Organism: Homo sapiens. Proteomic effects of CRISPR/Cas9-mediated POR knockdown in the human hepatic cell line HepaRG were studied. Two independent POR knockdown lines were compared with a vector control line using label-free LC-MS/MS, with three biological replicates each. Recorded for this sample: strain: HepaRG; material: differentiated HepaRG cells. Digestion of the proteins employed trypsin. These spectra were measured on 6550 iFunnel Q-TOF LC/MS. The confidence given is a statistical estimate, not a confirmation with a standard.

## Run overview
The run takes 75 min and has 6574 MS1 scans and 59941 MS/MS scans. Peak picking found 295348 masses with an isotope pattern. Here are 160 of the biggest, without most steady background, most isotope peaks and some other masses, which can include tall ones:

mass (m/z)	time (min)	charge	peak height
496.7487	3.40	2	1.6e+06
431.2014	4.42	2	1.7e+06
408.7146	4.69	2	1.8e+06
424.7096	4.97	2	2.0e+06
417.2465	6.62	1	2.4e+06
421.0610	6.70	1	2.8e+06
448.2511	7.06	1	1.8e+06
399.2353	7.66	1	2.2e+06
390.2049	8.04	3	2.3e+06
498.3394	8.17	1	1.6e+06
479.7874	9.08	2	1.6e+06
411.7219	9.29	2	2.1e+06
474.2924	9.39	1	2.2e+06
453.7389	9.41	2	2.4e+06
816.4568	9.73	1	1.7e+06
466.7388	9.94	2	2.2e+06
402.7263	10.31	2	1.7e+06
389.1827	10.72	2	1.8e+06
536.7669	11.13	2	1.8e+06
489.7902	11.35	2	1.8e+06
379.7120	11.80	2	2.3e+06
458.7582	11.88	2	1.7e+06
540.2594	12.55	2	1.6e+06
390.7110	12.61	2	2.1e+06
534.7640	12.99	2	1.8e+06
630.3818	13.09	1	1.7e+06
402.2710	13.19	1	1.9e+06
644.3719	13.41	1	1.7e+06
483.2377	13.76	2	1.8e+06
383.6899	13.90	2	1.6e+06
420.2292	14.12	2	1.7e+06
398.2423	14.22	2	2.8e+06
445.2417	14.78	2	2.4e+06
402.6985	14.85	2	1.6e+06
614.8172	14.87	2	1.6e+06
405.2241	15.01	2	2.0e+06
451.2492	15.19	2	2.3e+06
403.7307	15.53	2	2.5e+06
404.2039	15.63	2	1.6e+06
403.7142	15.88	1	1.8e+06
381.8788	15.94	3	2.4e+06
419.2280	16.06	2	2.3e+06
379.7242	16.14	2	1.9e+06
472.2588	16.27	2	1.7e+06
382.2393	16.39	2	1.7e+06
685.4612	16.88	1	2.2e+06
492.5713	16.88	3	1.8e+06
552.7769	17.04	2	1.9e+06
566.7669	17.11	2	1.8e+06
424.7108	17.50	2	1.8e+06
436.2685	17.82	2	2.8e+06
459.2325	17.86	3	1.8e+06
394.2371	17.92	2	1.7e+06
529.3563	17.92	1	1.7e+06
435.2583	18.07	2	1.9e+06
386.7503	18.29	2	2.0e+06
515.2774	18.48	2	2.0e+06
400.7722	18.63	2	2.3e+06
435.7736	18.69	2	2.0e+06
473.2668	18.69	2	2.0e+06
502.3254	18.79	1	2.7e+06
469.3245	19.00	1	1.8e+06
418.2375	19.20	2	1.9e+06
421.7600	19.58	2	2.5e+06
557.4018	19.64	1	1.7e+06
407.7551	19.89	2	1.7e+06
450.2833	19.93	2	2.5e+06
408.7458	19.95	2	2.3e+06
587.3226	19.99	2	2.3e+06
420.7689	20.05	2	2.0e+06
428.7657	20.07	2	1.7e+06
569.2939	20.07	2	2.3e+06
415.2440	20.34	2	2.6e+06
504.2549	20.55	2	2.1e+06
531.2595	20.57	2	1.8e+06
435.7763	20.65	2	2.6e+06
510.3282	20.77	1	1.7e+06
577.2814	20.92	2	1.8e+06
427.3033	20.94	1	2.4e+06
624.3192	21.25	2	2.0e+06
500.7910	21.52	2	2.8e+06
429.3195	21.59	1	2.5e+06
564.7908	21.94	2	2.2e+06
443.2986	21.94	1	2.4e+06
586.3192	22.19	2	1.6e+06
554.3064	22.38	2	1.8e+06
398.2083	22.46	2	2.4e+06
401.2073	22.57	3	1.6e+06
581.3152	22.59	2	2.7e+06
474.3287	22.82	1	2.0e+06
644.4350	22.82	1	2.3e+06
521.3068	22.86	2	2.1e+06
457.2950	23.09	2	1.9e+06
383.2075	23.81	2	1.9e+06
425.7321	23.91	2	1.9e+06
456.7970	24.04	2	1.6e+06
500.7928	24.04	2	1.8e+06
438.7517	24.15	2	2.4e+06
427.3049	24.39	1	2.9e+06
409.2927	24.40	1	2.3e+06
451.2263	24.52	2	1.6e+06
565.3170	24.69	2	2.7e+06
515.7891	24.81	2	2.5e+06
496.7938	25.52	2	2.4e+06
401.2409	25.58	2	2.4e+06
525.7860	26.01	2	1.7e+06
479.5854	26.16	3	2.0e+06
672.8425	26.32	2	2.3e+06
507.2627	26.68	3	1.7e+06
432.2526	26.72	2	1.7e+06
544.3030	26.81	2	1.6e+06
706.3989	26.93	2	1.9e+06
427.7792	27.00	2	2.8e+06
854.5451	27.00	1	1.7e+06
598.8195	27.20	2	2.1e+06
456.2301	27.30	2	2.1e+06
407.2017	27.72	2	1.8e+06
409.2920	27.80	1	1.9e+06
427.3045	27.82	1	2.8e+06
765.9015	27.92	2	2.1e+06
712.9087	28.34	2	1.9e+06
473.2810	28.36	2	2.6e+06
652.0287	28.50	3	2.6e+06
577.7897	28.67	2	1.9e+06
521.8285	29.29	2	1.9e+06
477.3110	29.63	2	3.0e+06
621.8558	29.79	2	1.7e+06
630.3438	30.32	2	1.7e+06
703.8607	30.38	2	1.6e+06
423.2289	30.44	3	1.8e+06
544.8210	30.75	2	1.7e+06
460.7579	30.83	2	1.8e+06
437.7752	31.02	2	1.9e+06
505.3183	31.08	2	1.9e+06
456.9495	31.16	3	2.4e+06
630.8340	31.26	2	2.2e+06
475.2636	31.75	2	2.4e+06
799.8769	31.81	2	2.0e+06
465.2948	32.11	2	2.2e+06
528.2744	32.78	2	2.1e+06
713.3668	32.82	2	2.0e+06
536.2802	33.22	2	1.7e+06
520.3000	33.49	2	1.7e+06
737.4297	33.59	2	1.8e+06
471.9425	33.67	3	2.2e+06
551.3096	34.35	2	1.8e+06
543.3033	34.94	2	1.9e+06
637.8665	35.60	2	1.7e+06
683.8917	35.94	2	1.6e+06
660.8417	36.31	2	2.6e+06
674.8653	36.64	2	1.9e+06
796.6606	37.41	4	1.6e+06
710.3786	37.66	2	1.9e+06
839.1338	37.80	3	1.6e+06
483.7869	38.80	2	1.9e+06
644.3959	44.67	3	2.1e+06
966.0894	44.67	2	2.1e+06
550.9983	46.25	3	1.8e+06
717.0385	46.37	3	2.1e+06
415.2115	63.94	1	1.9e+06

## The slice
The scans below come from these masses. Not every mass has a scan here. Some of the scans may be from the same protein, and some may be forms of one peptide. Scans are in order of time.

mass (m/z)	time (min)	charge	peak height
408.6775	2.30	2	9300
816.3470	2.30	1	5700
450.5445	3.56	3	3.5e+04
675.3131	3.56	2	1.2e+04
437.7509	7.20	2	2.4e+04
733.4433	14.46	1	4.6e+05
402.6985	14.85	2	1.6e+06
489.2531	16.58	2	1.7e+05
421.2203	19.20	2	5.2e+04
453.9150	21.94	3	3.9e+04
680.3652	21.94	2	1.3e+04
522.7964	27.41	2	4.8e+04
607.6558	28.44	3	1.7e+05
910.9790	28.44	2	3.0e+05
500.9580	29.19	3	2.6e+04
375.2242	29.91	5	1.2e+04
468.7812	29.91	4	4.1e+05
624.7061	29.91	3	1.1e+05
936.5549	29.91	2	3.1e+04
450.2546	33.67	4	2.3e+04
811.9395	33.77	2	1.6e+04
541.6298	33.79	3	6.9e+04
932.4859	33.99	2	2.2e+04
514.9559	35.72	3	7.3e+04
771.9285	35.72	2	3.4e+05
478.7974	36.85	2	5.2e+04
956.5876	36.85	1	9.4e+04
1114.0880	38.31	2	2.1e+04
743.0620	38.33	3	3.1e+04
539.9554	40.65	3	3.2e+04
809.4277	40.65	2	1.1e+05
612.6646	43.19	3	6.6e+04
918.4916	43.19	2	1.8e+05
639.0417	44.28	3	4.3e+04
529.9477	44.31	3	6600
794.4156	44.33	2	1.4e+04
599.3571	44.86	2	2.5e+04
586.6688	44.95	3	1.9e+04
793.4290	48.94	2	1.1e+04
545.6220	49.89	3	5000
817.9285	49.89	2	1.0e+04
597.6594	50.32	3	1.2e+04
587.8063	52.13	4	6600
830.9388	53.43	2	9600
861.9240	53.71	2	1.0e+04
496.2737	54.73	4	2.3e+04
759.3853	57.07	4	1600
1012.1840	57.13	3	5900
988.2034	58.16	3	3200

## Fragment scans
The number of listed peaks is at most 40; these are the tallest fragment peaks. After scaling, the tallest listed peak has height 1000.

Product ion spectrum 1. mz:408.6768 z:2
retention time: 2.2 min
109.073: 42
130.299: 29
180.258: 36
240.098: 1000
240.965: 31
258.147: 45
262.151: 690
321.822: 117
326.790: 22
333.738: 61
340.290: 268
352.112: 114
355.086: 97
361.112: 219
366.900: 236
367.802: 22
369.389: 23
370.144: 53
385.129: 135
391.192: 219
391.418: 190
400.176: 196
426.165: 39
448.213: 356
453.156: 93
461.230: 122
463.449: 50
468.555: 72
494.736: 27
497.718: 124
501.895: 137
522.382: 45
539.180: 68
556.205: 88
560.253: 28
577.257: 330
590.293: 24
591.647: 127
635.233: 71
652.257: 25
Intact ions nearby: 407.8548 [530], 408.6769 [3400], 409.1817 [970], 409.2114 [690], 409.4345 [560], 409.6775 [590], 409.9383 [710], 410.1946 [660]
Best candidate: [Gln->pyro-Glu]-QQEGESR (high, 95%)
From: L-lactate dehydrogenase A chain (LDHA, P00338) (or a close relative)
Fragment ions: 240.098 is b2+; 262.151 is y2+; 448.213 is y4+; 577.257 is y5+; 391.192 is y3+; 352.112 is b3-NH3+; 426.165 is b4+

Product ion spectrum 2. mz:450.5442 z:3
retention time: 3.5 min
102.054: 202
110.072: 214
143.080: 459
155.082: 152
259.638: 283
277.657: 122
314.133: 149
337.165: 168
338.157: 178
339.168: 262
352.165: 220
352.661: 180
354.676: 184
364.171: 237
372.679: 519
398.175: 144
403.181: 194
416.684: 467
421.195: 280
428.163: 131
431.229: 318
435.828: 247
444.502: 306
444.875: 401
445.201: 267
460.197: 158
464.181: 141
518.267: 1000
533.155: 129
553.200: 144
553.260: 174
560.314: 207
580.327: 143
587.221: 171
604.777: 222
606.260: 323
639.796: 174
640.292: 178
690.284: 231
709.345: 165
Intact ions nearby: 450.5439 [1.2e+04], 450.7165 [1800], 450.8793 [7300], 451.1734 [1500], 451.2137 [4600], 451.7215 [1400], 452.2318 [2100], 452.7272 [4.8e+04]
Best candidate: AAGHPGDPESQQR (very high, 99%)
From: Talin-1 (TLN1, Q9Y490)
Fragment ions: 518.267 is y4+; 372.679 is y6++; 416.684 is b9++; 143.080 is b2+; 444.875 is prec-NH3+++; 606.260 is b7+; 431.229 is y3+; 259.638 is y4++; 421.195 is y7-H2O++; 364.171 is y6-NH3++; 352.165 is b8++; 110.072 is immonium H; 102.054 is immonium E; 640.292 is y12++ isotope; 639.796 is y12++; 337.165 is b4+; 460.197 is b10++; 155.082 is int. PG; 314.133 is int. PES

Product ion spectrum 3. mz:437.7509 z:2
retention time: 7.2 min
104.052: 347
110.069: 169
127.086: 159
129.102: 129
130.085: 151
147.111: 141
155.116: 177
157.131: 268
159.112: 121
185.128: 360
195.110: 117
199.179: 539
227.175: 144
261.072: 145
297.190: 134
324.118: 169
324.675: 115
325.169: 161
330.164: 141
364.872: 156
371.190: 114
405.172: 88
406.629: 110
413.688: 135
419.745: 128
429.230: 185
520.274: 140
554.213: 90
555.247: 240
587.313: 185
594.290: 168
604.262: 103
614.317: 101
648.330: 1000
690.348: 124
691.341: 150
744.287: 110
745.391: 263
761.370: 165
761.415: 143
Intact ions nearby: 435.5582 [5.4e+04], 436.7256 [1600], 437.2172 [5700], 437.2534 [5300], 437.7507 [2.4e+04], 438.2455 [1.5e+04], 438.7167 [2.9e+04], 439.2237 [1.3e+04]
Best candidate: LLQSTGQK (high, 90%)
From: Cytochrome P450 7B1 (CYP7B1, O75881)
Fragment ions: 648.330 is y6+; 199.179 is a2+; 130.085 is y1-NH3+; 227.175 is b2+; 761.415 is y7+; 147.111 is y1+; 520.274 is y5+; 129.102 is y1-H2O+; 324.675 is y6++

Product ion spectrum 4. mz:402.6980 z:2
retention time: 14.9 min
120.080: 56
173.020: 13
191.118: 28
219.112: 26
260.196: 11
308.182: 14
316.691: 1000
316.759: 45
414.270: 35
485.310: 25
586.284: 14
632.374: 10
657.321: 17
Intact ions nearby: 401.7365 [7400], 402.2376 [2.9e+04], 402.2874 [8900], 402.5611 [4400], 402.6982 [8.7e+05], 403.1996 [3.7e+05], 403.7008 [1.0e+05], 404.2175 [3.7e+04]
Best candidate: EPTC[Carbamidomethyl]GLK (low, 60%)
From: A disintegrin and metalloproteinase with thrombospondin motifs 12 (ADAMTS12, P58397), if the peptide is right
Fragment ions: 260.196 is y2+

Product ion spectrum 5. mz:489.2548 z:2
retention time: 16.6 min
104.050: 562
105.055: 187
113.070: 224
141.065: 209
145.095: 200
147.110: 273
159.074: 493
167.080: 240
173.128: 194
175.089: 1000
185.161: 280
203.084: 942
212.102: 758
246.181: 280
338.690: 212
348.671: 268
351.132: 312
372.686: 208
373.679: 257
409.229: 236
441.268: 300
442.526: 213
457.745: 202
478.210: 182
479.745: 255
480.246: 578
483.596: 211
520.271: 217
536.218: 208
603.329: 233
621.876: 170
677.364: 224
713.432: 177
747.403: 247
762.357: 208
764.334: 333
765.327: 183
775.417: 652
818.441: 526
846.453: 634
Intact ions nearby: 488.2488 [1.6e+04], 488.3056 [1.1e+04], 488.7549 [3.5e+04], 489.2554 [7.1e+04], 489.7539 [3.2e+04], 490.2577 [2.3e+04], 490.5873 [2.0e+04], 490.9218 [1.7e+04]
Best candidate: MATADEIVK (high, 90%)
From: Triokinase/FMN cyclase (TKFC, Q3LXA3)
Fragment ions: 175.089 is a2+; 203.084 is b2+; 775.417 is y7+; 846.453 is y8+; 480.246 is prec-H2O++; 104.050 is immonium M; 246.181 is y2+; 147.110 is y1+; 603.329 is y5+

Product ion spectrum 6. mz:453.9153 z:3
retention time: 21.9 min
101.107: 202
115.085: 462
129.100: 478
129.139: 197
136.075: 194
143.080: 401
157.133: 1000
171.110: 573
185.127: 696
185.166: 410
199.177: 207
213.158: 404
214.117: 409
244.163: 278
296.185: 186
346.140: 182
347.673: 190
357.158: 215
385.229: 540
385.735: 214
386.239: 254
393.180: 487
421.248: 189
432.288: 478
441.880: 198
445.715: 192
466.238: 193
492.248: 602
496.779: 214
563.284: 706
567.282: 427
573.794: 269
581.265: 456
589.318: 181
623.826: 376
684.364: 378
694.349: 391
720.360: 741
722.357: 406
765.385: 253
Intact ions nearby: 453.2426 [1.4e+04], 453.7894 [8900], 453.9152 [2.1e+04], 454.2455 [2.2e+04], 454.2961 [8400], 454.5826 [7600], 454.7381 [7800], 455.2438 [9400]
Best candidate: LIRDEGLAVMDK (very high, 99%)
From: Aspartyl/asparaginyl beta-hydroxylase (ASPH, Q12797)
Fragment ions: 563.284 is y5+; 492.248 is y4+; 393.180 is y3+; 129.100 is y1-H2O+; 567.282 is y10++; 684.364 is b6+; 623.826 is y11++; 199.177 is a2+; 101.107 is immonium K; 346.140 is int. VMD

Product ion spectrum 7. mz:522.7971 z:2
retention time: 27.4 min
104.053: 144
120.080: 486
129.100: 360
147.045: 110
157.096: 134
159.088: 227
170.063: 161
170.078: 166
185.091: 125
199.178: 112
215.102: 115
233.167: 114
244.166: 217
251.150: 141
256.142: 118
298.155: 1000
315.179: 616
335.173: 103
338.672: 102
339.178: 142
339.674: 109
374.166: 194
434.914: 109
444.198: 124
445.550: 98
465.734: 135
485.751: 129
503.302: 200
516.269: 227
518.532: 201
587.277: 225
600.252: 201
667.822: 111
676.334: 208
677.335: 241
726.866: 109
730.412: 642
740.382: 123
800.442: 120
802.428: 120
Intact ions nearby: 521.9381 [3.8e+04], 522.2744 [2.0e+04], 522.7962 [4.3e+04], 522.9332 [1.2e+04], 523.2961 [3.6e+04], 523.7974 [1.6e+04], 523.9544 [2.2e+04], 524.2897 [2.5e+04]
Best candidate: WKPFEIPK (moderate, 75%)
From: Homogentisate 1,2-dioxygenase (HGD, Q93099), if the peptide is right
Fragment ions: 298.155 is b2-NH3+; 730.412 is y6+; 315.179 is b2+; 120.080 is immonium F; 129.100 is y1-H2O+; 244.166 is y2+

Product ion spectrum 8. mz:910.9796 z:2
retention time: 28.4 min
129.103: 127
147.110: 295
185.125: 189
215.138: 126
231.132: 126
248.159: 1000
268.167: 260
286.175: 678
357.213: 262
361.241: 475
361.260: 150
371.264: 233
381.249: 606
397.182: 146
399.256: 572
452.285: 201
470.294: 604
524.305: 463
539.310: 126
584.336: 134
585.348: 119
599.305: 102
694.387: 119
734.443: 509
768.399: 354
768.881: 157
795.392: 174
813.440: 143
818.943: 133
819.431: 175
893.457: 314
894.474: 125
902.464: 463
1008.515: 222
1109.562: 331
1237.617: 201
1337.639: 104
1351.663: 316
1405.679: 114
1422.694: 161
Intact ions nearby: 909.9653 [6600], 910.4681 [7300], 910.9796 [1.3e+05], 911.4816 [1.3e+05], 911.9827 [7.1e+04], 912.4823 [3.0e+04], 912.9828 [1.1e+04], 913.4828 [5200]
Best candidate: AITIANQTNC[Carbamidomethyl]PLYITK (very high, 99%)
From: Dihydropyrimidinase-related protein 2 (DPYSL2, Q16555)
Fragment ions: 248.159 is y2+; 286.175 is b3+; 381.249 is b4-H2O+; 470.294 is b5+; 399.256 is b4+; 734.443 is y6+; 361.241 is y3+; 902.464 is prec-NH3++; 524.305 is y4+; 768.399 is y13++; 1109.562 is y9+; 1351.663 is y11+; 147.110 is y1+; 268.167 is b3-H2O+; 371.264 is a4+; 1008.515 is y8+; 452.285 is b5-H2O+; 1237.617 is y10+; 185.125 is b2+; 1422.694 is y12+; 813.440 is b8+; 584.336 is b6+; 129.103 is y1-H2O+; 215.138 is int. IT; 231.132 is y2-NH3+; 894.474 is y7+; 694.387 is b7-H2O+; 1405.679 is y12-NH3+

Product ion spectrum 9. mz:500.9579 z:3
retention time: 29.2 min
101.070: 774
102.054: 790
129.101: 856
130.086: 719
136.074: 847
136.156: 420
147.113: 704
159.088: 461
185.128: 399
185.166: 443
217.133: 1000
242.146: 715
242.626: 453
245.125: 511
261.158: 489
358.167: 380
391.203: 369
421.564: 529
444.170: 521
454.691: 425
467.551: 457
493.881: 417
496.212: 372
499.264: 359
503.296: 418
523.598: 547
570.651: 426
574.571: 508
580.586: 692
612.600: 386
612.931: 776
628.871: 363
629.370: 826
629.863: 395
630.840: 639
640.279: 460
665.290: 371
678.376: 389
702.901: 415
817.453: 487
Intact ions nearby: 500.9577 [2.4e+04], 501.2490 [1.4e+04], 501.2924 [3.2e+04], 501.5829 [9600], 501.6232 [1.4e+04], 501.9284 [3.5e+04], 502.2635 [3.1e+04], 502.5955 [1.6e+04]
Best candidate: RSLERTQQLELK (low, 45%)
From: MAP7 domain-containing protein 2 (MAP7D2, Q96T17), if the peptide is right
Fragment ions: 129.101 is y1-H2O+; 629.370 is y10++; 102.054 is immonium E; 101.070 is immonium Q; 130.086 is y1-NH3+; 147.113 is y1+

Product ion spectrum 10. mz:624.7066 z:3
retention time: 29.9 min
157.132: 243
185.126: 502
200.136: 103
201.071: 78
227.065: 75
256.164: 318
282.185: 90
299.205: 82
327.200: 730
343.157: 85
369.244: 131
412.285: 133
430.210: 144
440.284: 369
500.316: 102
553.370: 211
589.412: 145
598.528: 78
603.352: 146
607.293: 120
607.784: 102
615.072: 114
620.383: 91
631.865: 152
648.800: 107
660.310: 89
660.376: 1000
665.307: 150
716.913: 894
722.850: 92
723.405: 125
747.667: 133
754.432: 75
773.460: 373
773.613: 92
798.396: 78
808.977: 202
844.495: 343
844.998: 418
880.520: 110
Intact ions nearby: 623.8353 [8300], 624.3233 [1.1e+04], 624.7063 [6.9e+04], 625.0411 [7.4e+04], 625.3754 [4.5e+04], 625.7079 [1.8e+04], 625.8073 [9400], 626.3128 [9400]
Best candidate: LAAAILGGVDQIHIKPGAK (high, 90%)
From: rRNA 2'-O-methyltransferase fibrillarin (FBL, P22087)
Fragment ions: 660.376 is y13++; 716.913 is y14++; 327.200 is b4+; 185.126 is b2+; 844.998 is y17++ isotope; 773.460 is y15++; 440.284 is b5+; 844.495 is y17++; 256.164 is b3+; 157.132 is a2+; 553.370 is b6+; 808.977 is y16++; 631.865 is y12++; 603.352 is y11++; 500.316 is y5+; 343.157 is int. VDQ; 299.205 is a4+

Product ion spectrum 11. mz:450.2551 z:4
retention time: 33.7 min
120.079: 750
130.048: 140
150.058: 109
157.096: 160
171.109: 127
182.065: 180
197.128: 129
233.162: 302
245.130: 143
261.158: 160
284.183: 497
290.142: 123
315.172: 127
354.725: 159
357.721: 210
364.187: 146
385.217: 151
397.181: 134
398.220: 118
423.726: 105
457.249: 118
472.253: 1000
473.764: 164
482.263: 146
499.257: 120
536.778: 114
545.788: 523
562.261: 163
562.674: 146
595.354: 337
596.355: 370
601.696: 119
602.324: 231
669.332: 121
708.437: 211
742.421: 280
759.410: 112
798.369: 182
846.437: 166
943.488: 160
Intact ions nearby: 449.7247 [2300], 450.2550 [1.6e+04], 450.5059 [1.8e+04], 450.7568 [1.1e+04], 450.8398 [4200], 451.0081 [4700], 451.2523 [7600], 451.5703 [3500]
Best candidate: RDPIIILQDRMVNSK (low, 60%)
From: Pyruvate dehydrogenase E1 component subunit alpha, testis-specific form, mitochondrial (PDHA2, P29803), if the peptide is right
Fragment ions: 545.788 is y9++; 595.354 is b5+; 602.324 is y10++; 708.437 is b6+; 354.725 is b6++; 482.263 is b4+; 364.187 is y9+++; 536.778 is y9-H2O++

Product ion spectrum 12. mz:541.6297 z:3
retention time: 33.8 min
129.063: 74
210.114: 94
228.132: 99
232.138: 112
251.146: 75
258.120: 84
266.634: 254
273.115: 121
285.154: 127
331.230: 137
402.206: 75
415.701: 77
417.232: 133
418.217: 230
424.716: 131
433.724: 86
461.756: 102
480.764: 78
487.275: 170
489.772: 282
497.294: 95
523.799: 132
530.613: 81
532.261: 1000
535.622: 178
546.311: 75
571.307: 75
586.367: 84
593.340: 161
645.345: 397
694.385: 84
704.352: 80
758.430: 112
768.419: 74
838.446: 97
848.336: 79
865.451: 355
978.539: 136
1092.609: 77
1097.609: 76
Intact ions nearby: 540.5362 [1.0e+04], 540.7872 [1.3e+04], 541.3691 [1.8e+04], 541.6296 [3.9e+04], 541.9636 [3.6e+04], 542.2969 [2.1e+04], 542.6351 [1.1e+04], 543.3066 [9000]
Best candidate: TLHLQTGNLLNWGR (very high, 99%)
From: Glutamate--cysteine ligase regulatory subunit (GCLM, P48507)
Fragment ions: 532.261 is y4+; 645.345 is y5+; 865.451 is b8+; 489.772 is b9++; 266.634 is y4++; 418.217 is y3+; 535.622 is prec-H2O+++; 593.340 is b5+; 978.539 is b9+; 424.716 is b8-NH3++; 285.154 is int. GNL; 232.138 is y2+; 758.430 is y6+; 228.132 is int. NL; 694.385 is b6+; 258.120 is y4-NH3++; 480.764 is b9-H2O++; 546.311 is b10++

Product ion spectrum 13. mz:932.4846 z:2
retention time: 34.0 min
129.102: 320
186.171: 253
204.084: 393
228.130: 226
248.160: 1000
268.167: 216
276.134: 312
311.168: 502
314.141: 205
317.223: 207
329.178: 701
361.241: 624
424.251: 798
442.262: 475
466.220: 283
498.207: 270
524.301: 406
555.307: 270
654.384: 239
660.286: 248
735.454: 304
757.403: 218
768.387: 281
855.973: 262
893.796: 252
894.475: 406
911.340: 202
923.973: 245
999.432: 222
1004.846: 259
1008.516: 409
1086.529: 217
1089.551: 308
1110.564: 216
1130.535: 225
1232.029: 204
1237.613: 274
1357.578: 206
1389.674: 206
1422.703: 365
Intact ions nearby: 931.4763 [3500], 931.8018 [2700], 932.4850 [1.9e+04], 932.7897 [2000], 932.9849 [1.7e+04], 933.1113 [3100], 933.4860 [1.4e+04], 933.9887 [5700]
Against scan 8, this peptide measures about 43.01 Da heavier. Shared peaks include scan 8's y2+, y3+, y4+, y7+, y8+, y10+, y12+ and y13++. Shifted by that mass: that scan's b2+ to 228.130, b3+ to 329.178, b4+ to 442.262.
Best candidate: [Carbamyl]-AITIANQTNC[Carbamidomethyl]PLYITK (high, 90%)
From: Dihydropyrimidinase-related protein 2 (DPYSL2, Q16555)
Fragment ions: 248.160 is y2+; 424.251 is b4-H2O+; 329.178 is b3+; 361.241 is y3+; 311.168 is b3-H2O+; 442.262 is b4+; 1008.516 is y8+; 524.301 is y4+; 894.475 is y7+; 1422.703 is y12+; 129.102 is y1-H2O+; 768.387 is y13++; 1237.613 is y10+; 923.973 is prec-NH3++; 228.130 is b2+; 1130.535 is b10+; 314.141 is int. ANQ

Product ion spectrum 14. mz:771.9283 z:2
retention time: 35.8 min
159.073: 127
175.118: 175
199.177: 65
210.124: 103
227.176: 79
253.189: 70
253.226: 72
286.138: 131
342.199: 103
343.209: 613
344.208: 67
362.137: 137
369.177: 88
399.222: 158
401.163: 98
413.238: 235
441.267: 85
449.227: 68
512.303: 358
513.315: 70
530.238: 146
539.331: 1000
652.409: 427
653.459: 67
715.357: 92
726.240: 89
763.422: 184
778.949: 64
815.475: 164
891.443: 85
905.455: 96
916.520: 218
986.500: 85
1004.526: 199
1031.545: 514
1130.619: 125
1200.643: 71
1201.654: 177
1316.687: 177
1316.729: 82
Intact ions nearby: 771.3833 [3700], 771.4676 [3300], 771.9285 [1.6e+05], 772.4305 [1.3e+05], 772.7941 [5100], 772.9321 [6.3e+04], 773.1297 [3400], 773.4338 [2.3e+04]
Best candidate: LLDAVDTYIPVPAR (very high, 99%)
From: Elongation factor Tu, mitochondrial (TUFM, P49411)
Fragment ions: 539.331 is y5+; 343.209 is y3+; 1031.545 is y9+; 652.409 is y6+; 512.303 is b5+; 413.238 is b4+; 916.520 is y8+; 1004.526 is b9+; 763.422 is prec-NH3++; 1201.654 is y11+; 1316.687 is y12+; 175.118 is y1+; 815.475 is y7+; 399.222 is int. LDAV; 286.138 is int. DAV; 1130.619 is y10+; 342.199 is b3+; 401.163 is int. DAVD; 891.443 is b8+; 227.176 is b2+; 1200.643 is b11+; 199.177 is a2+

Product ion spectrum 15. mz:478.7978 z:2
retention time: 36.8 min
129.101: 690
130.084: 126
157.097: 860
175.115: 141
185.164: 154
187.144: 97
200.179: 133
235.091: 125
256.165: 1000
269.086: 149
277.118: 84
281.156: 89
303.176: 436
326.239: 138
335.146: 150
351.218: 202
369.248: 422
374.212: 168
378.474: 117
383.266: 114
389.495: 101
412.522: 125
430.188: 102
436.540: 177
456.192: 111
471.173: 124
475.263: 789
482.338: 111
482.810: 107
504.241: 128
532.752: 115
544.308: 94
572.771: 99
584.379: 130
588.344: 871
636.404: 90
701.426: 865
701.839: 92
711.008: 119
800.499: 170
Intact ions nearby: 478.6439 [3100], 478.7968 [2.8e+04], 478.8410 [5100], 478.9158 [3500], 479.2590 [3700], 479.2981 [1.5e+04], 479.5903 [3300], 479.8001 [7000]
Best candidate: [Carbamyl]-LVIITAGAR (high, 90%)
From: L-lactate dehydrogenase A chain (LDHA, P00338) (or a close relative)
Fragment ions: 256.165 is b2+; 588.344 is y6+; 701.426 is y7+; 157.097 is b1+; 475.263 is y5+; 129.101 is a1+; 303.176 is y3+; 369.248 is b3+; 351.218 is y7++; 800.499 is y8+; 374.212 is y4+; 482.338 is b4+; 636.404 is b6-H2O+

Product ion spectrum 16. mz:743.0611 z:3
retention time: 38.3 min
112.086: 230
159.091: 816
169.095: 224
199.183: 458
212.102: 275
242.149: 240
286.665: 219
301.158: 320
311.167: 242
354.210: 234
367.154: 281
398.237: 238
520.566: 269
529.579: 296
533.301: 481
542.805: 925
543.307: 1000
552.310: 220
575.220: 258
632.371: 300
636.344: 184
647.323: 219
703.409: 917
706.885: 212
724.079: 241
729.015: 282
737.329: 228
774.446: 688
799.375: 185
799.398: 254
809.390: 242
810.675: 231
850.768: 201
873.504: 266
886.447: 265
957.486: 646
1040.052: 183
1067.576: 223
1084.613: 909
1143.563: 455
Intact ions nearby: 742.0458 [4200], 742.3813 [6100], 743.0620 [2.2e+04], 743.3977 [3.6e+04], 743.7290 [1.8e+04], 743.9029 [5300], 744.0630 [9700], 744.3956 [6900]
Best candidate: LIDAETTAAAWPNVAAVSITGR (high, 90%)
From: Triokinase/FMN cyclase (TKFC, Q3LXA3)
Fragment ions: 543.307 is y11++ isotope; 542.805 is y11++; 703.409 is y7+; 1084.613 is y11+; 159.091 is immonium W; 774.446 is y8+; 957.486 is b10+; 533.301 is y5+; 199.183 is a2+; 1143.563 is b11+; 632.371 is y6+; 212.102 is int. PN; 873.504 is y9+; 886.447 is b9+; 242.149 is int. VAA; 112.086 is immonium R-NH3; 1067.576 is y11-NH3+; 552.310 is int. PNVAAV; 706.885 is y14++

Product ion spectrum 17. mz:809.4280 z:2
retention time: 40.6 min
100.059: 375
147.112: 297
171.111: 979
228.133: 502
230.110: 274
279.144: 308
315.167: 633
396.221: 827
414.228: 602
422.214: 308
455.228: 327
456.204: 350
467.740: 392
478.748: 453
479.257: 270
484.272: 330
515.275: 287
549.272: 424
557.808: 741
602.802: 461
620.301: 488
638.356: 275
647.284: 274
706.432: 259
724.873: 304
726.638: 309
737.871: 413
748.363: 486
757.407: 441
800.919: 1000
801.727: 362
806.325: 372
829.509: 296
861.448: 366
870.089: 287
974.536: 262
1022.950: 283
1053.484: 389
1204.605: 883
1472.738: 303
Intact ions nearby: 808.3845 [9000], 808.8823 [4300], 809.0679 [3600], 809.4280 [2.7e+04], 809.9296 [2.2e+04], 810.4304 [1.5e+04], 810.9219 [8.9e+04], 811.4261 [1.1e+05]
Best candidate: VAGSVTELIQAAEAMK (very high, 99%)
From: Talin-1 (TLN1, Q9Y490)
Fragment ions: 800.919 is prec-NH3++; 171.111 is b2+; 1204.605 is y11+; 396.221 is b5-H2O+; 315.167 is b4+; 414.228 is b5+; 228.133 is b3+; 620.301 is y6+; 748.363 is y7+; 602.802 is y11++; 757.407 is b8+; 549.272 is y5+; 861.448 is y8+; 484.272 is int. ELIQ; 422.214 is y8-H2O++; 147.112 is y1+; 515.275 is b6+; 479.257 is y9-NH3++; 974.536 is y9+

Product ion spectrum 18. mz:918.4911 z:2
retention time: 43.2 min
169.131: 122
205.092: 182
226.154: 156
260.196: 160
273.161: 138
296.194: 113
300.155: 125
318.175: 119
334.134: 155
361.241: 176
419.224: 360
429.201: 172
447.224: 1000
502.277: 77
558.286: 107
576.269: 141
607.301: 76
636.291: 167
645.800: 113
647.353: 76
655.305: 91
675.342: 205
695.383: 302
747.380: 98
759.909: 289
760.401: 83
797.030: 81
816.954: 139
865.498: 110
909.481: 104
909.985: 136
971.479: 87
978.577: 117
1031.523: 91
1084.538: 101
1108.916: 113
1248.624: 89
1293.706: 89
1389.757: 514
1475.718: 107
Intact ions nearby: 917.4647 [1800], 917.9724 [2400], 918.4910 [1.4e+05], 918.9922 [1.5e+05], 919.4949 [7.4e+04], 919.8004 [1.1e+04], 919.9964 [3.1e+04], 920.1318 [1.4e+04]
Best candidate: FGIEPNAELIYEVTLK (high, 90%)
From: Peptidyl-prolyl cis-trans isomerase FKBP5 (FKBP5, Q13451)
Fragment ions: 447.224 is b4+; 1389.757 is y12+; 419.224 is a4+; 695.383 is y12++; 759.909 is y13++; 205.092 is b2+; 361.241 is y3+; 260.196 is y2+; 909.985 is prec-NH3++; 300.155 is int. GIE; 318.175 is b3+; 978.577 is y8+; 865.498 is y7+; 1475.718 is b13+; 909.481 is prec-H2O++; 971.479 is b9+

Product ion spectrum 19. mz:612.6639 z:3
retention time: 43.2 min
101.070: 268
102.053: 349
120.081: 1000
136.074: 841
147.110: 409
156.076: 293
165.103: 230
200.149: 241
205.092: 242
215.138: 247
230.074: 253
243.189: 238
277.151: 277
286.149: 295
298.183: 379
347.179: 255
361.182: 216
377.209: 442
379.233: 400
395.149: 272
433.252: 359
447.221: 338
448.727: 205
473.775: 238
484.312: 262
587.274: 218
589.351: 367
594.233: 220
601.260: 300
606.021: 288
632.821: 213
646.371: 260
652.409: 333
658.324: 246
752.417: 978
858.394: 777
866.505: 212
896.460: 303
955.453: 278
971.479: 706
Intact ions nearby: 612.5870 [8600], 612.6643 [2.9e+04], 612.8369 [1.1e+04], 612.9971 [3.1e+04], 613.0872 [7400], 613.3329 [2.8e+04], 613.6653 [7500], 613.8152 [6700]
The same neutral mass as scan 18, at another charge and at about the same time. The peaks in common include scan 18's b2+, b4+ and b9+.
Best candidate: FGIEPNAELIYEVTLK (high, 90%)
From: Peptidyl-prolyl cis-trans isomerase FKBP5 (FKBP5, Q13451)
Fragment ions: 120.081 is immonium F; 752.417 is y6+; 136.074 is immonium Y; 858.394 is b8+; 971.479 is b9+; 147.110 is y1+; 589.351 is y5+; 433.252 is y7++; 102.053 is immonium E; 447.221 is b4+; 277.151 is int. IY; 215.138 is int. TL; 658.324 is b6+; 205.092 is b2+

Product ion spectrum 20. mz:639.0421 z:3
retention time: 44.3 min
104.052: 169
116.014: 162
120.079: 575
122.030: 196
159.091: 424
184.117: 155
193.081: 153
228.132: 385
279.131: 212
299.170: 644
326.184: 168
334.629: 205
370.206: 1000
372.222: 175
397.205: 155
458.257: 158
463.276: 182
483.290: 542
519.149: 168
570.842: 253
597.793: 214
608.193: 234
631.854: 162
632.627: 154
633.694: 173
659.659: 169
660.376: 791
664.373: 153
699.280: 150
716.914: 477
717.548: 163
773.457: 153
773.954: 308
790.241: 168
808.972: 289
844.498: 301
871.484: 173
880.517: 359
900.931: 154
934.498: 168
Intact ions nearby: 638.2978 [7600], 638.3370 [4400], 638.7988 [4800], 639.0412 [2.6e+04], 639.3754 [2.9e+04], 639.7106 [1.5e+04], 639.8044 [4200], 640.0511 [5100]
Best candidate: [Carbamyl]-LAAAILGGVDQIHIKPGAK (very low, 35%)
From: rRNA 2'-O-methyltransferase fibrillarin (FBL, P22087), if the peptide is right
Fragment ions: 370.206 is b4+; 660.376 is y13++; 299.170 is b3+; 483.290 is b5+; 716.914 is y14++; 228.132 is b2+; 844.498 is y17++; 808.972 is y16++; 372.222 is y4+; 871.484 is y18-NH3++; 631.854 is y12++; 773.457 is y15++

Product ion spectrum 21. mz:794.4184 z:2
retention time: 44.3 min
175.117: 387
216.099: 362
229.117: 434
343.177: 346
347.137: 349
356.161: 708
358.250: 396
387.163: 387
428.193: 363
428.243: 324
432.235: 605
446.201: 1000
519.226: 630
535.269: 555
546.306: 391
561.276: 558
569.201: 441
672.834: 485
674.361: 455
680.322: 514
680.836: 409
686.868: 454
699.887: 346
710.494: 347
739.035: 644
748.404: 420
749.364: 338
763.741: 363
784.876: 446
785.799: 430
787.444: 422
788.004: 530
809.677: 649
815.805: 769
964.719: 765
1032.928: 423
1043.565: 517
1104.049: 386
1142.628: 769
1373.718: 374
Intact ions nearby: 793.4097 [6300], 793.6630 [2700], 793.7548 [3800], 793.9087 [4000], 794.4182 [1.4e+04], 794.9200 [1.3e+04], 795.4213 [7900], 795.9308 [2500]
Best candidate: SQMVVQQLLEAWR (very high, 99%)
From: ATP-binding cassette sub-family C member 3 (ABCC3, O15438)
Fragment ions: 446.201 is b4+; 1142.628 is y9+; 432.235 is y3+; 561.276 is y4+; 1043.565 is y8+; 674.361 is y5+; 686.868 is y11++; 787.444 is y6+; 175.117 is y1+; 387.163 is int. EAW; 428.193 is b4-H2O+; 216.099 is b2+; 347.137 is b3+

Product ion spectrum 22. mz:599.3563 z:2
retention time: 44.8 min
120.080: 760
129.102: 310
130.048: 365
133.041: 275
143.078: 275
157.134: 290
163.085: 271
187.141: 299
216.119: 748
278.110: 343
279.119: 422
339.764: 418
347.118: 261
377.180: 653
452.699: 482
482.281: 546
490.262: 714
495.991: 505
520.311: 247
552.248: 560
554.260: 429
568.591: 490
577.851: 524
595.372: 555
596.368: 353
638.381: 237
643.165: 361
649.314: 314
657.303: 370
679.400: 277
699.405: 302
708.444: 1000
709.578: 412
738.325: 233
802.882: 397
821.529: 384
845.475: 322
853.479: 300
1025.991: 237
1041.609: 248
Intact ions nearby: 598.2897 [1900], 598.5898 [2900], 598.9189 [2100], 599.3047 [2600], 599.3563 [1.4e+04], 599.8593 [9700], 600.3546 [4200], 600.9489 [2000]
Best candidate: [Carbamyl]-FSVLLLHGIR (high, 85%)
From: Putative protein-lysine deacylase ABHD14B (ABHD14B, Q96IU4)
Fragment ions: 708.444 is y6+; 120.080 is immonium F; 490.262 is b4+; 377.180 is b3+; 595.372 is y5+; 482.281 is y4+; 821.529 is y7+; 278.110 is b2+; 853.479 is b7+; 163.085 is a1+

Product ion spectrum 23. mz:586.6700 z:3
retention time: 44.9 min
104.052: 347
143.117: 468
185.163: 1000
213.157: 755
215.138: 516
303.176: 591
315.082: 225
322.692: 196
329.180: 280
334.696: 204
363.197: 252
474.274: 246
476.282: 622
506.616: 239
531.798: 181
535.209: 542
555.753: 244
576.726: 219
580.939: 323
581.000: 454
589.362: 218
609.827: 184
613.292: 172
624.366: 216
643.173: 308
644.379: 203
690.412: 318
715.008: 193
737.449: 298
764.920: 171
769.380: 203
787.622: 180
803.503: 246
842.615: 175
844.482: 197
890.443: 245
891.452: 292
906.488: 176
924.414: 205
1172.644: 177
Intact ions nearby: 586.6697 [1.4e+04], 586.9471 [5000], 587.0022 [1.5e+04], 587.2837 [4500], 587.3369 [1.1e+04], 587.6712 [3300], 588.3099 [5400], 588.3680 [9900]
Best candidate: IVSQLLTLMDGLK[Carbamyl]QR (low, 40%)
From: Transitional endoplasmic reticulum ATPase (VCP, P55072), if the peptide is right
Fragment ions: 185.163 is a2+; 213.157 is b2+; 303.176 is y2+; 104.052 is immonium M; 737.449 is b7-H2O+; 329.180 is int. SQL; 474.274 is y3+; 890.443 is y7+; 644.379 is y5+; 322.692 is y5++

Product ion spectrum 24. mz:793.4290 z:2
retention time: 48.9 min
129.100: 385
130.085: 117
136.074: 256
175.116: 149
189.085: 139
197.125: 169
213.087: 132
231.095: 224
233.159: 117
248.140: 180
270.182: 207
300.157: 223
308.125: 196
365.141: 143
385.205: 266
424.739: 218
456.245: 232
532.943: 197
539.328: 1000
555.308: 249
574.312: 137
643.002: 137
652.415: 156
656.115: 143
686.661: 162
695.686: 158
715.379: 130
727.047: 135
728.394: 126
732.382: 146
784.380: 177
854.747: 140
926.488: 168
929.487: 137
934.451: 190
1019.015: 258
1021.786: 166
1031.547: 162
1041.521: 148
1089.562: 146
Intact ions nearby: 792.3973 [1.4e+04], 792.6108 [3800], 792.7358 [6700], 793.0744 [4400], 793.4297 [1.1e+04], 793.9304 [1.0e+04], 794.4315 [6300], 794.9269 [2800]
Against scan 14, this peptide measures about 43.00 Da heavier. Shared peaks include scan 14's y1+, y5+, y6+ and y9+. Moved by the same mass: scan 14's b2+ to 270.182, b3+ to 385.205, b4+ to 456.245, b5+ to 555.308, b8+ to 934.451.
Best candidate: [Carbamyl]-LLDAVDTYIPVPAR (high, 90%)
From: Elongation factor Tu, mitochondrial (TUFM, P49411)
Fragment ions: 539.328 is y5+; 129.100 is a1+; 385.205 is b3+; 136.074 is immonium Y; 555.308 is b5+; 456.245 is b4+; 270.182 is b2+; 934.451 is b8+; 1031.547 is y9+; 652.415 is y6+; 175.116 is y1+; 715.379 is y13++

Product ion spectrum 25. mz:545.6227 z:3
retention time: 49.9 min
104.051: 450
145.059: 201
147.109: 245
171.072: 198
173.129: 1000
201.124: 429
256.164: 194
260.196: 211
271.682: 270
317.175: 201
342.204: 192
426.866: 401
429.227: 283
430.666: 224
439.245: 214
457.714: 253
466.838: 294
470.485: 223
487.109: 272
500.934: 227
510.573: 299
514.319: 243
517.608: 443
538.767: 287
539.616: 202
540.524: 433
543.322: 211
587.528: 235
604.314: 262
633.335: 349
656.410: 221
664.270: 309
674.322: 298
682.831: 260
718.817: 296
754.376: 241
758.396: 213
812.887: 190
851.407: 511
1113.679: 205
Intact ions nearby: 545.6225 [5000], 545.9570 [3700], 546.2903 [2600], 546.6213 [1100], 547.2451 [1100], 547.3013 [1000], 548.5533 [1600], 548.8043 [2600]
Best candidate: SLDILLESMMQNLK (high, 90%)
From: Cytochrome P450 7B1 (CYP7B1, O75881)
Fragment ions: 173.129 is a2+; 851.407 is y7+; 104.051 is immonium M; 201.124 is b2+; 633.335 is y5+; 538.767 is y9-NH3++; 429.227 is b4+; 260.196 is y2+; 539.616 is prec-H2O+++; 317.175 is y5++

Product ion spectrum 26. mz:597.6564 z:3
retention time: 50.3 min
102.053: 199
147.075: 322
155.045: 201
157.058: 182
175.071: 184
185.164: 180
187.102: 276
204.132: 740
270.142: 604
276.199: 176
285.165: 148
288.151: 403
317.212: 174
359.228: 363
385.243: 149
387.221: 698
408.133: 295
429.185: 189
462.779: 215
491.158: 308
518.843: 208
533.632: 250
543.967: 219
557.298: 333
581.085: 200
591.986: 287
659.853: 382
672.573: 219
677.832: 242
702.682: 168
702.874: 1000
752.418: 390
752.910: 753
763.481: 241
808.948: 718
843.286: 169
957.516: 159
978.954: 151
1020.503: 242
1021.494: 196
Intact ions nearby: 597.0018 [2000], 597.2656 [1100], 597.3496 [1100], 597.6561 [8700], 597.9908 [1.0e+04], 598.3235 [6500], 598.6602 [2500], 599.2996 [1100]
Best candidate: SSLVSALLGEMEKLEGK (high, 90%)
From: ATP-binding cassette sub-family C member 3 (ABCC3, O15438)
Fragment ions: 702.874 is y13++; 204.132 is y2+; 808.948 is y15++; 387.221 is b4+; 270.142 is b3-H2O+; 288.151 is b3+; 752.418 is y14++; 359.228 is a4+; 147.075 is a2+; 591.986 is prec-NH3+++; 1020.503 is y9+; 175.071 is b2+; 157.058 is b2-H2O+; 957.516 is b10+; 385.243 is int. SALL

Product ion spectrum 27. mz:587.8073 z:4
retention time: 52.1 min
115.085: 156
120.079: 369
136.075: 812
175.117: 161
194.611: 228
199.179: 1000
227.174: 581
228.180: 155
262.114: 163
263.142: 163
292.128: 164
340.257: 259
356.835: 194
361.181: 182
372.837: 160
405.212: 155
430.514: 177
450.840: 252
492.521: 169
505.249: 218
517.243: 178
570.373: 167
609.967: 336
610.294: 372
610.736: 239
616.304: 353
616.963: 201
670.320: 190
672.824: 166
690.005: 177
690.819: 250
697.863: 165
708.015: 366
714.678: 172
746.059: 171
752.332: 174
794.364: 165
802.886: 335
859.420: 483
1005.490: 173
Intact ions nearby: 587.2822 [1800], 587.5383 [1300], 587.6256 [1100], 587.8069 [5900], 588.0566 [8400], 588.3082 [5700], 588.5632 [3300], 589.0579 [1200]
Best candidate: LLLYQLFNYLNHWNHFGR (high, 90%)
From: Fructosamine-3-kinase (FN3K, Q9H479)
Fragment ions: 199.179 is a2+; 136.075 is immonium Y; 227.174 is b2+; 859.420 is y13++; 120.079 is immonium F; 708.015 is y16+++; 340.257 is b3+; 670.320 is y15+++; 794.364 is y12-NH3++; 292.128 is int. YQ; 175.117 is y1+; 405.212 is int. LYQ

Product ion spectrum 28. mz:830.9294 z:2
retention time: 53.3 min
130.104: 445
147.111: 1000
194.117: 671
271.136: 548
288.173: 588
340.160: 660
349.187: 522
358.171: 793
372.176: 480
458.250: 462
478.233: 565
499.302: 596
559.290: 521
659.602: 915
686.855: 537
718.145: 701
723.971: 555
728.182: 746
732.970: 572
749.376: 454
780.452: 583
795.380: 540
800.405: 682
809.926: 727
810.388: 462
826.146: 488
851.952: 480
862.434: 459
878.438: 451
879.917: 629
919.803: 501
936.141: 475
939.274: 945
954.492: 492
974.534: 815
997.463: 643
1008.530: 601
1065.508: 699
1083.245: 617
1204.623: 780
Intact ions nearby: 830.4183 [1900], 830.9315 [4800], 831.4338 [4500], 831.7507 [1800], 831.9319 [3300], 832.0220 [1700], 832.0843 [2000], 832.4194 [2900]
Compared with scan 17, this peptide measures about 43.00 Da heavier. The peaks in common include scan 17's y1+, y9+ and y11+. Shifted by that mass: that scan's b3+ to 271.136, b4+ to 358.171, b8+ to 800.405.
Best candidate: [Carbamyl]-VAGSVTELIQAAEAMK (high, 90%)
From: Talin-1 (TLN1, Q9Y490)
Fragment ions: 147.111 is y1+; 974.534 is y9+; 358.171 is b4+; 1204.623 is y11+; 800.405 is b8+; 340.160 is b4-H2O+; 478.233 is y4+; 271.136 is b3+; 686.855 is y13-H2O++; 349.187 is y3+

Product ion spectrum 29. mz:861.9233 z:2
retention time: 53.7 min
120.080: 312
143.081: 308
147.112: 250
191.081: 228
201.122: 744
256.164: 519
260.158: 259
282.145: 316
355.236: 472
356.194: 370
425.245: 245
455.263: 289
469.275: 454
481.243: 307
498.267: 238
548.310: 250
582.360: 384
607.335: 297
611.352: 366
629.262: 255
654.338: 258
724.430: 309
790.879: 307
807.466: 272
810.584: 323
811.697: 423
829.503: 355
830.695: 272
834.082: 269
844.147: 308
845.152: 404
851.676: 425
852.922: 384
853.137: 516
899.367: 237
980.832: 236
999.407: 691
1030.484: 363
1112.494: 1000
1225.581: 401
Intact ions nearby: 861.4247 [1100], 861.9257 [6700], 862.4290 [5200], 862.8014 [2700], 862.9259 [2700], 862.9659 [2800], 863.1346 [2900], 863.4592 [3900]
Best candidate: [Carbamyl]-VINQILTEMDGMSTK (very low, 35%)
From: Transitional endoplasmic reticulum ATPase (VCP, P55072), if the peptide is right
Fragment ions: 1112.494 is y10+; 999.407 is y9+; 256.164 is b2+; 469.275 is int. INQI; 1225.581 is y11+; 852.922 is prec-H2O++; 356.194 is int. INQ; 611.352 is b5+; 724.430 is b6+; 143.081 is b1+; 481.243 is b4-NH3+; 790.879 is y14++; 807.466 is b7-H2O+; 147.112 is y1+; 498.267 is b4+

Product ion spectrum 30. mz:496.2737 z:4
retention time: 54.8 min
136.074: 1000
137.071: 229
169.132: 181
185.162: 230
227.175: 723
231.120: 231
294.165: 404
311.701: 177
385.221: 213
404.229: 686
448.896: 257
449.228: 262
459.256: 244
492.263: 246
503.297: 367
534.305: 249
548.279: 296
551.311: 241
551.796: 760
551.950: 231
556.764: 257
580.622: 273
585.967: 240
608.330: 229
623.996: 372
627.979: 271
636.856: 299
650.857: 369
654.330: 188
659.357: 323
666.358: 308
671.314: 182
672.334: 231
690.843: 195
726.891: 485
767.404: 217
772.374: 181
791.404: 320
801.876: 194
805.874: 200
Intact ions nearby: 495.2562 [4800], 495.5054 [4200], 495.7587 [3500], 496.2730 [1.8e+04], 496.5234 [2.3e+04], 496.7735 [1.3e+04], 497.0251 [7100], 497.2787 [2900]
Best candidate: LLIVSNPVDILTYVAWK, carrying a potassium ion in place of a proton (+37.956 Da) at an undetermined site (very low, 35%)
From: L-lactate dehydrogenase A chain (LDHA, P00338) (or a close relative), if the peptide is right
Fragment ions: 136.074 is immonium Y; 227.175 is b2+; 404.229 is y3+; 503.297 is y4+; 666.358 is y5+; 767.404 is y6+; 772.374 is y13++

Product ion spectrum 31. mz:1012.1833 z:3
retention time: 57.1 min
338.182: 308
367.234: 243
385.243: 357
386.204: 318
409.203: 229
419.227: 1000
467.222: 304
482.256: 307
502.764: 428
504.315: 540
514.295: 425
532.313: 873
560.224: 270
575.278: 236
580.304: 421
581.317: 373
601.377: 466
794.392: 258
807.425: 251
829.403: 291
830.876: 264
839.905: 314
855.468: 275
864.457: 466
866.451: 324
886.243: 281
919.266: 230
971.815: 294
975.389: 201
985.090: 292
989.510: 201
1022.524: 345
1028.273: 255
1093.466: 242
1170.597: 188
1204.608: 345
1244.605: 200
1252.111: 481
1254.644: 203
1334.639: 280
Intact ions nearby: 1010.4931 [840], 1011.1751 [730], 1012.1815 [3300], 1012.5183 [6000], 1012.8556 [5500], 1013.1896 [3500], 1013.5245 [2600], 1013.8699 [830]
Best candidate: GTLFLPPEPGPFPGIVDMFGTGGGLLEYR (high, 90%)
From: Acyl-coenzyme A thioesterase 2, mitochondrial (ACOT2, P49753) (or a close relative)
Fragment ions: 419.227 is b4+; 532.313 is b5+; 504.315 is a5+; 1252.111 is y24++; 864.457 is y8+; 502.764 is y10-H2O++; 514.295 is b5-H2O+; 580.304 is y4+; 1022.524 is y10+; 338.182 is y2+; 482.256 is int. PGIVD; 467.222 is y3+; 855.468 is b8+; 807.425 is y7+; 367.234 is int. PGIV; 575.278 is int. PPEPGP

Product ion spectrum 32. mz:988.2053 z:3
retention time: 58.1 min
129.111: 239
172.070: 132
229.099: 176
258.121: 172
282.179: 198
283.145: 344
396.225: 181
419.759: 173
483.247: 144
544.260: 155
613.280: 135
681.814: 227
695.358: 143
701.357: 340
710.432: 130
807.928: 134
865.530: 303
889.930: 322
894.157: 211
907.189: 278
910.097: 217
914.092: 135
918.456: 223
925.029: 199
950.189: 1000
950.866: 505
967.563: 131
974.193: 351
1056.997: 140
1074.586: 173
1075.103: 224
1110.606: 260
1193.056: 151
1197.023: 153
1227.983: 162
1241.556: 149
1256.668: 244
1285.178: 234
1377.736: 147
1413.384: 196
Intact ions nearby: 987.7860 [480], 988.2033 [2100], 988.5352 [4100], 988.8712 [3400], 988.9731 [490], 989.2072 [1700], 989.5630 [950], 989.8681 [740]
Best candidate: [Carbamyl]-APALGGSFAGLEPMGLLWALEPEKPLVR (very low, 35%)
From: Acyl-coenzyme A thioesterase 2, mitochondrial (ACOT2, P49753) (or a close relative), if the peptide is right
Fragment ions: 950.189 is y27+++; 283.145 is b3+; 894.157 is y25+++; 925.029 is y16++; 396.225 is b4+; 1074.586 is y19++; 419.759 is y7++; 967.563 is y8+

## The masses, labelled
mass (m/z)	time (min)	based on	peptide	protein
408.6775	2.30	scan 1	[Gln->pyro-Glu]-QQEGESR	LDHA (or a close relative)
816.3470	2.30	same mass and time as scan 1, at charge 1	[Gln->pyro-Glu]-QQEGESR	LDHA (or a close relative)
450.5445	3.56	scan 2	AAGHPGDPESQQR	TLN1
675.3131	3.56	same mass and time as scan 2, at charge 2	AAGHPGDPESQQR	TLN1
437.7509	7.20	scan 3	LLQSTGQK	CYP7B1
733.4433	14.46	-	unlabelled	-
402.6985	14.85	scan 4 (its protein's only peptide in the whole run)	EPTC[Carbamidomethyl]GLK (uncertain)	ADAMTS12, if the peptide is right (rests on one peptide)
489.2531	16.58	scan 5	MATADEIVK	TKFC
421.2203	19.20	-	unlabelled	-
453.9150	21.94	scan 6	LIRDEGLAVMDK	ASPH
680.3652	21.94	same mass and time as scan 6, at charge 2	LIRDEGLAVMDK	ASPH
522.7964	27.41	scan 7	WKPFEIPK (uncertain)	HGD, if the peptide is right
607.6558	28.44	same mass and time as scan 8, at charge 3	AITIANQTNC[Carbamidomethyl]PLYITK	DPYSL2
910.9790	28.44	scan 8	AITIANQTNC[Carbamidomethyl]PLYITK	DPYSL2
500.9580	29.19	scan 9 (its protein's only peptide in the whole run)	RSLERTQQLELK (only a guess)	MAP7D2, if the peptide is right (rests on one peptide)
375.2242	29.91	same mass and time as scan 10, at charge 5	LAAAILGGVDQIHIKPGAK	FBL
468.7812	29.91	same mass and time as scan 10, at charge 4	LAAAILGGVDQIHIKPGAK	FBL
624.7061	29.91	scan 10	LAAAILGGVDQIHIKPGAK	FBL
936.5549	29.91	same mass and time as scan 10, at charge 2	LAAAILGGVDQIHIKPGAK	FBL
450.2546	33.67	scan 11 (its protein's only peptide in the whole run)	RDPIIILQDRMVNSK (uncertain)	PDHA2, if the peptide is right (rests on one peptide)
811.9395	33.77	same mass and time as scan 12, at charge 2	TLHLQTGNLLNWGR	GCLM
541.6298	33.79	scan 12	TLHLQTGNLLNWGR	GCLM
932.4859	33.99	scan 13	[Carbamyl]-AITIANQTNC[Carbamidomethyl]PLYITK	DPYSL2
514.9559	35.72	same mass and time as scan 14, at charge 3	LLDAVDTYIPVPAR	TUFM
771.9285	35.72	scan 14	LLDAVDTYIPVPAR	TUFM
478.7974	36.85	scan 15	[Carbamyl]-LVIITAGAR	LDHA (or a close relative)
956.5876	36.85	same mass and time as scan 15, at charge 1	[Carbamyl]-LVIITAGAR	LDHA (or a close relative)
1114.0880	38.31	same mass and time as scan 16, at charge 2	LIDAETTAAAWPNVAAVSITGR	TKFC
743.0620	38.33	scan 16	LIDAETTAAAWPNVAAVSITGR	TKFC
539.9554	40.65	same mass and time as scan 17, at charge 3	VAGSVTELIQAAEAMK	TLN1
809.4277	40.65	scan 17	VAGSVTELIQAAEAMK	TLN1
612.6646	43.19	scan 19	FGIEPNAELIYEVTLK	FKBP5
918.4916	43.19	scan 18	FGIEPNAELIYEVTLK	FKBP5
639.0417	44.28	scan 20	[Carbamyl]-LAAAILGGVDQIHIKPGAK (only a guess)	FBL, if the peptide is right
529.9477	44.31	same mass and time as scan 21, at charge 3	SQMVVQQLLEAWR	ABCC3
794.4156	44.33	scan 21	SQMVVQQLLEAWR	ABCC3
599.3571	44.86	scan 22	[Carbamyl]-FSVLLLHGIR	ABHD14B
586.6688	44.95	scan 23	IVSQLLTLMDGLK[Carbamyl]QR (only a guess)	VCP, if the peptide is right
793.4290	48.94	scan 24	[Carbamyl]-LLDAVDTYIPVPAR	TUFM
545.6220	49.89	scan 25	SLDILLESMMQNLK	CYP7B1
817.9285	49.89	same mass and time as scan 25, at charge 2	SLDILLESMMQNLK	CYP7B1
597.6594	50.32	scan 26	SSLVSALLGEMEKLEGK	ABCC3
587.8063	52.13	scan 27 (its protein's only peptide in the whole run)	LLLYQLFNYLNHWNHFGR	FN3K (rests on one peptide)
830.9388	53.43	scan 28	[Carbamyl]-VAGSVTELIQAAEAMK	TLN1
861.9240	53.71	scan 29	[Carbamyl]-VINQILTEMDGMSTK (only a guess)	VCP, if the peptide is right
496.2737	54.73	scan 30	LLIVSNPVDILTYVAWK with a potassium ion in place of a proton (+37.956 Da) (unlocalised) (only a guess)	LDHA (or a close relative), if the peptide is right
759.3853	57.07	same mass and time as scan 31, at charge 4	GTLFLPPEPGPFPGIVDMFGTGGGLLEYR	ACOT2 (or a close relative)
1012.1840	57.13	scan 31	GTLFLPPEPGPFPGIVDMFGTGGGLLEYR	ACOT2 (or a close relative)
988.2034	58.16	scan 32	[Carbamyl]-APALGGSFAGLEPMGLLWALEPEKPLVR (only a guess)	ACOT2 (or a close relative), if the peptide is right

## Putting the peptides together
- Scans 1 and 15: 2 peptides of L-lactate dehydrogenase A chain (LDHA, P00338). These scans cover residues 91-106 of its 332 residues. Each could also come from a close relative. Scan 30 may belong here too.
- Scans 2, 17 and 28: 2 peptides of Talin-1 (TLN1, Q9Y490). These scans cover residues 1172-1184 and 2276-2291 of its 2541 residues.
- Scans 3 and 25: 2 peptides of Cytochrome P450 7B1 (CYP7B1, O75881). These scans cover residues 149-162 and 325-332 of its 506 residues.
- Scans 5 and 16: 2 peptides of Triokinase/FMN cyclase (TKFC, Q3LXA3). These scans cover residues 231-239 and 326-347 of its 575 residues.
- Scans 21 and 26: 2 peptides of ATP-binding cassette sub-family C member 3 (ABCC3, O15438). These scans cover residues 249-261 and 668-684 of its 1527 residues.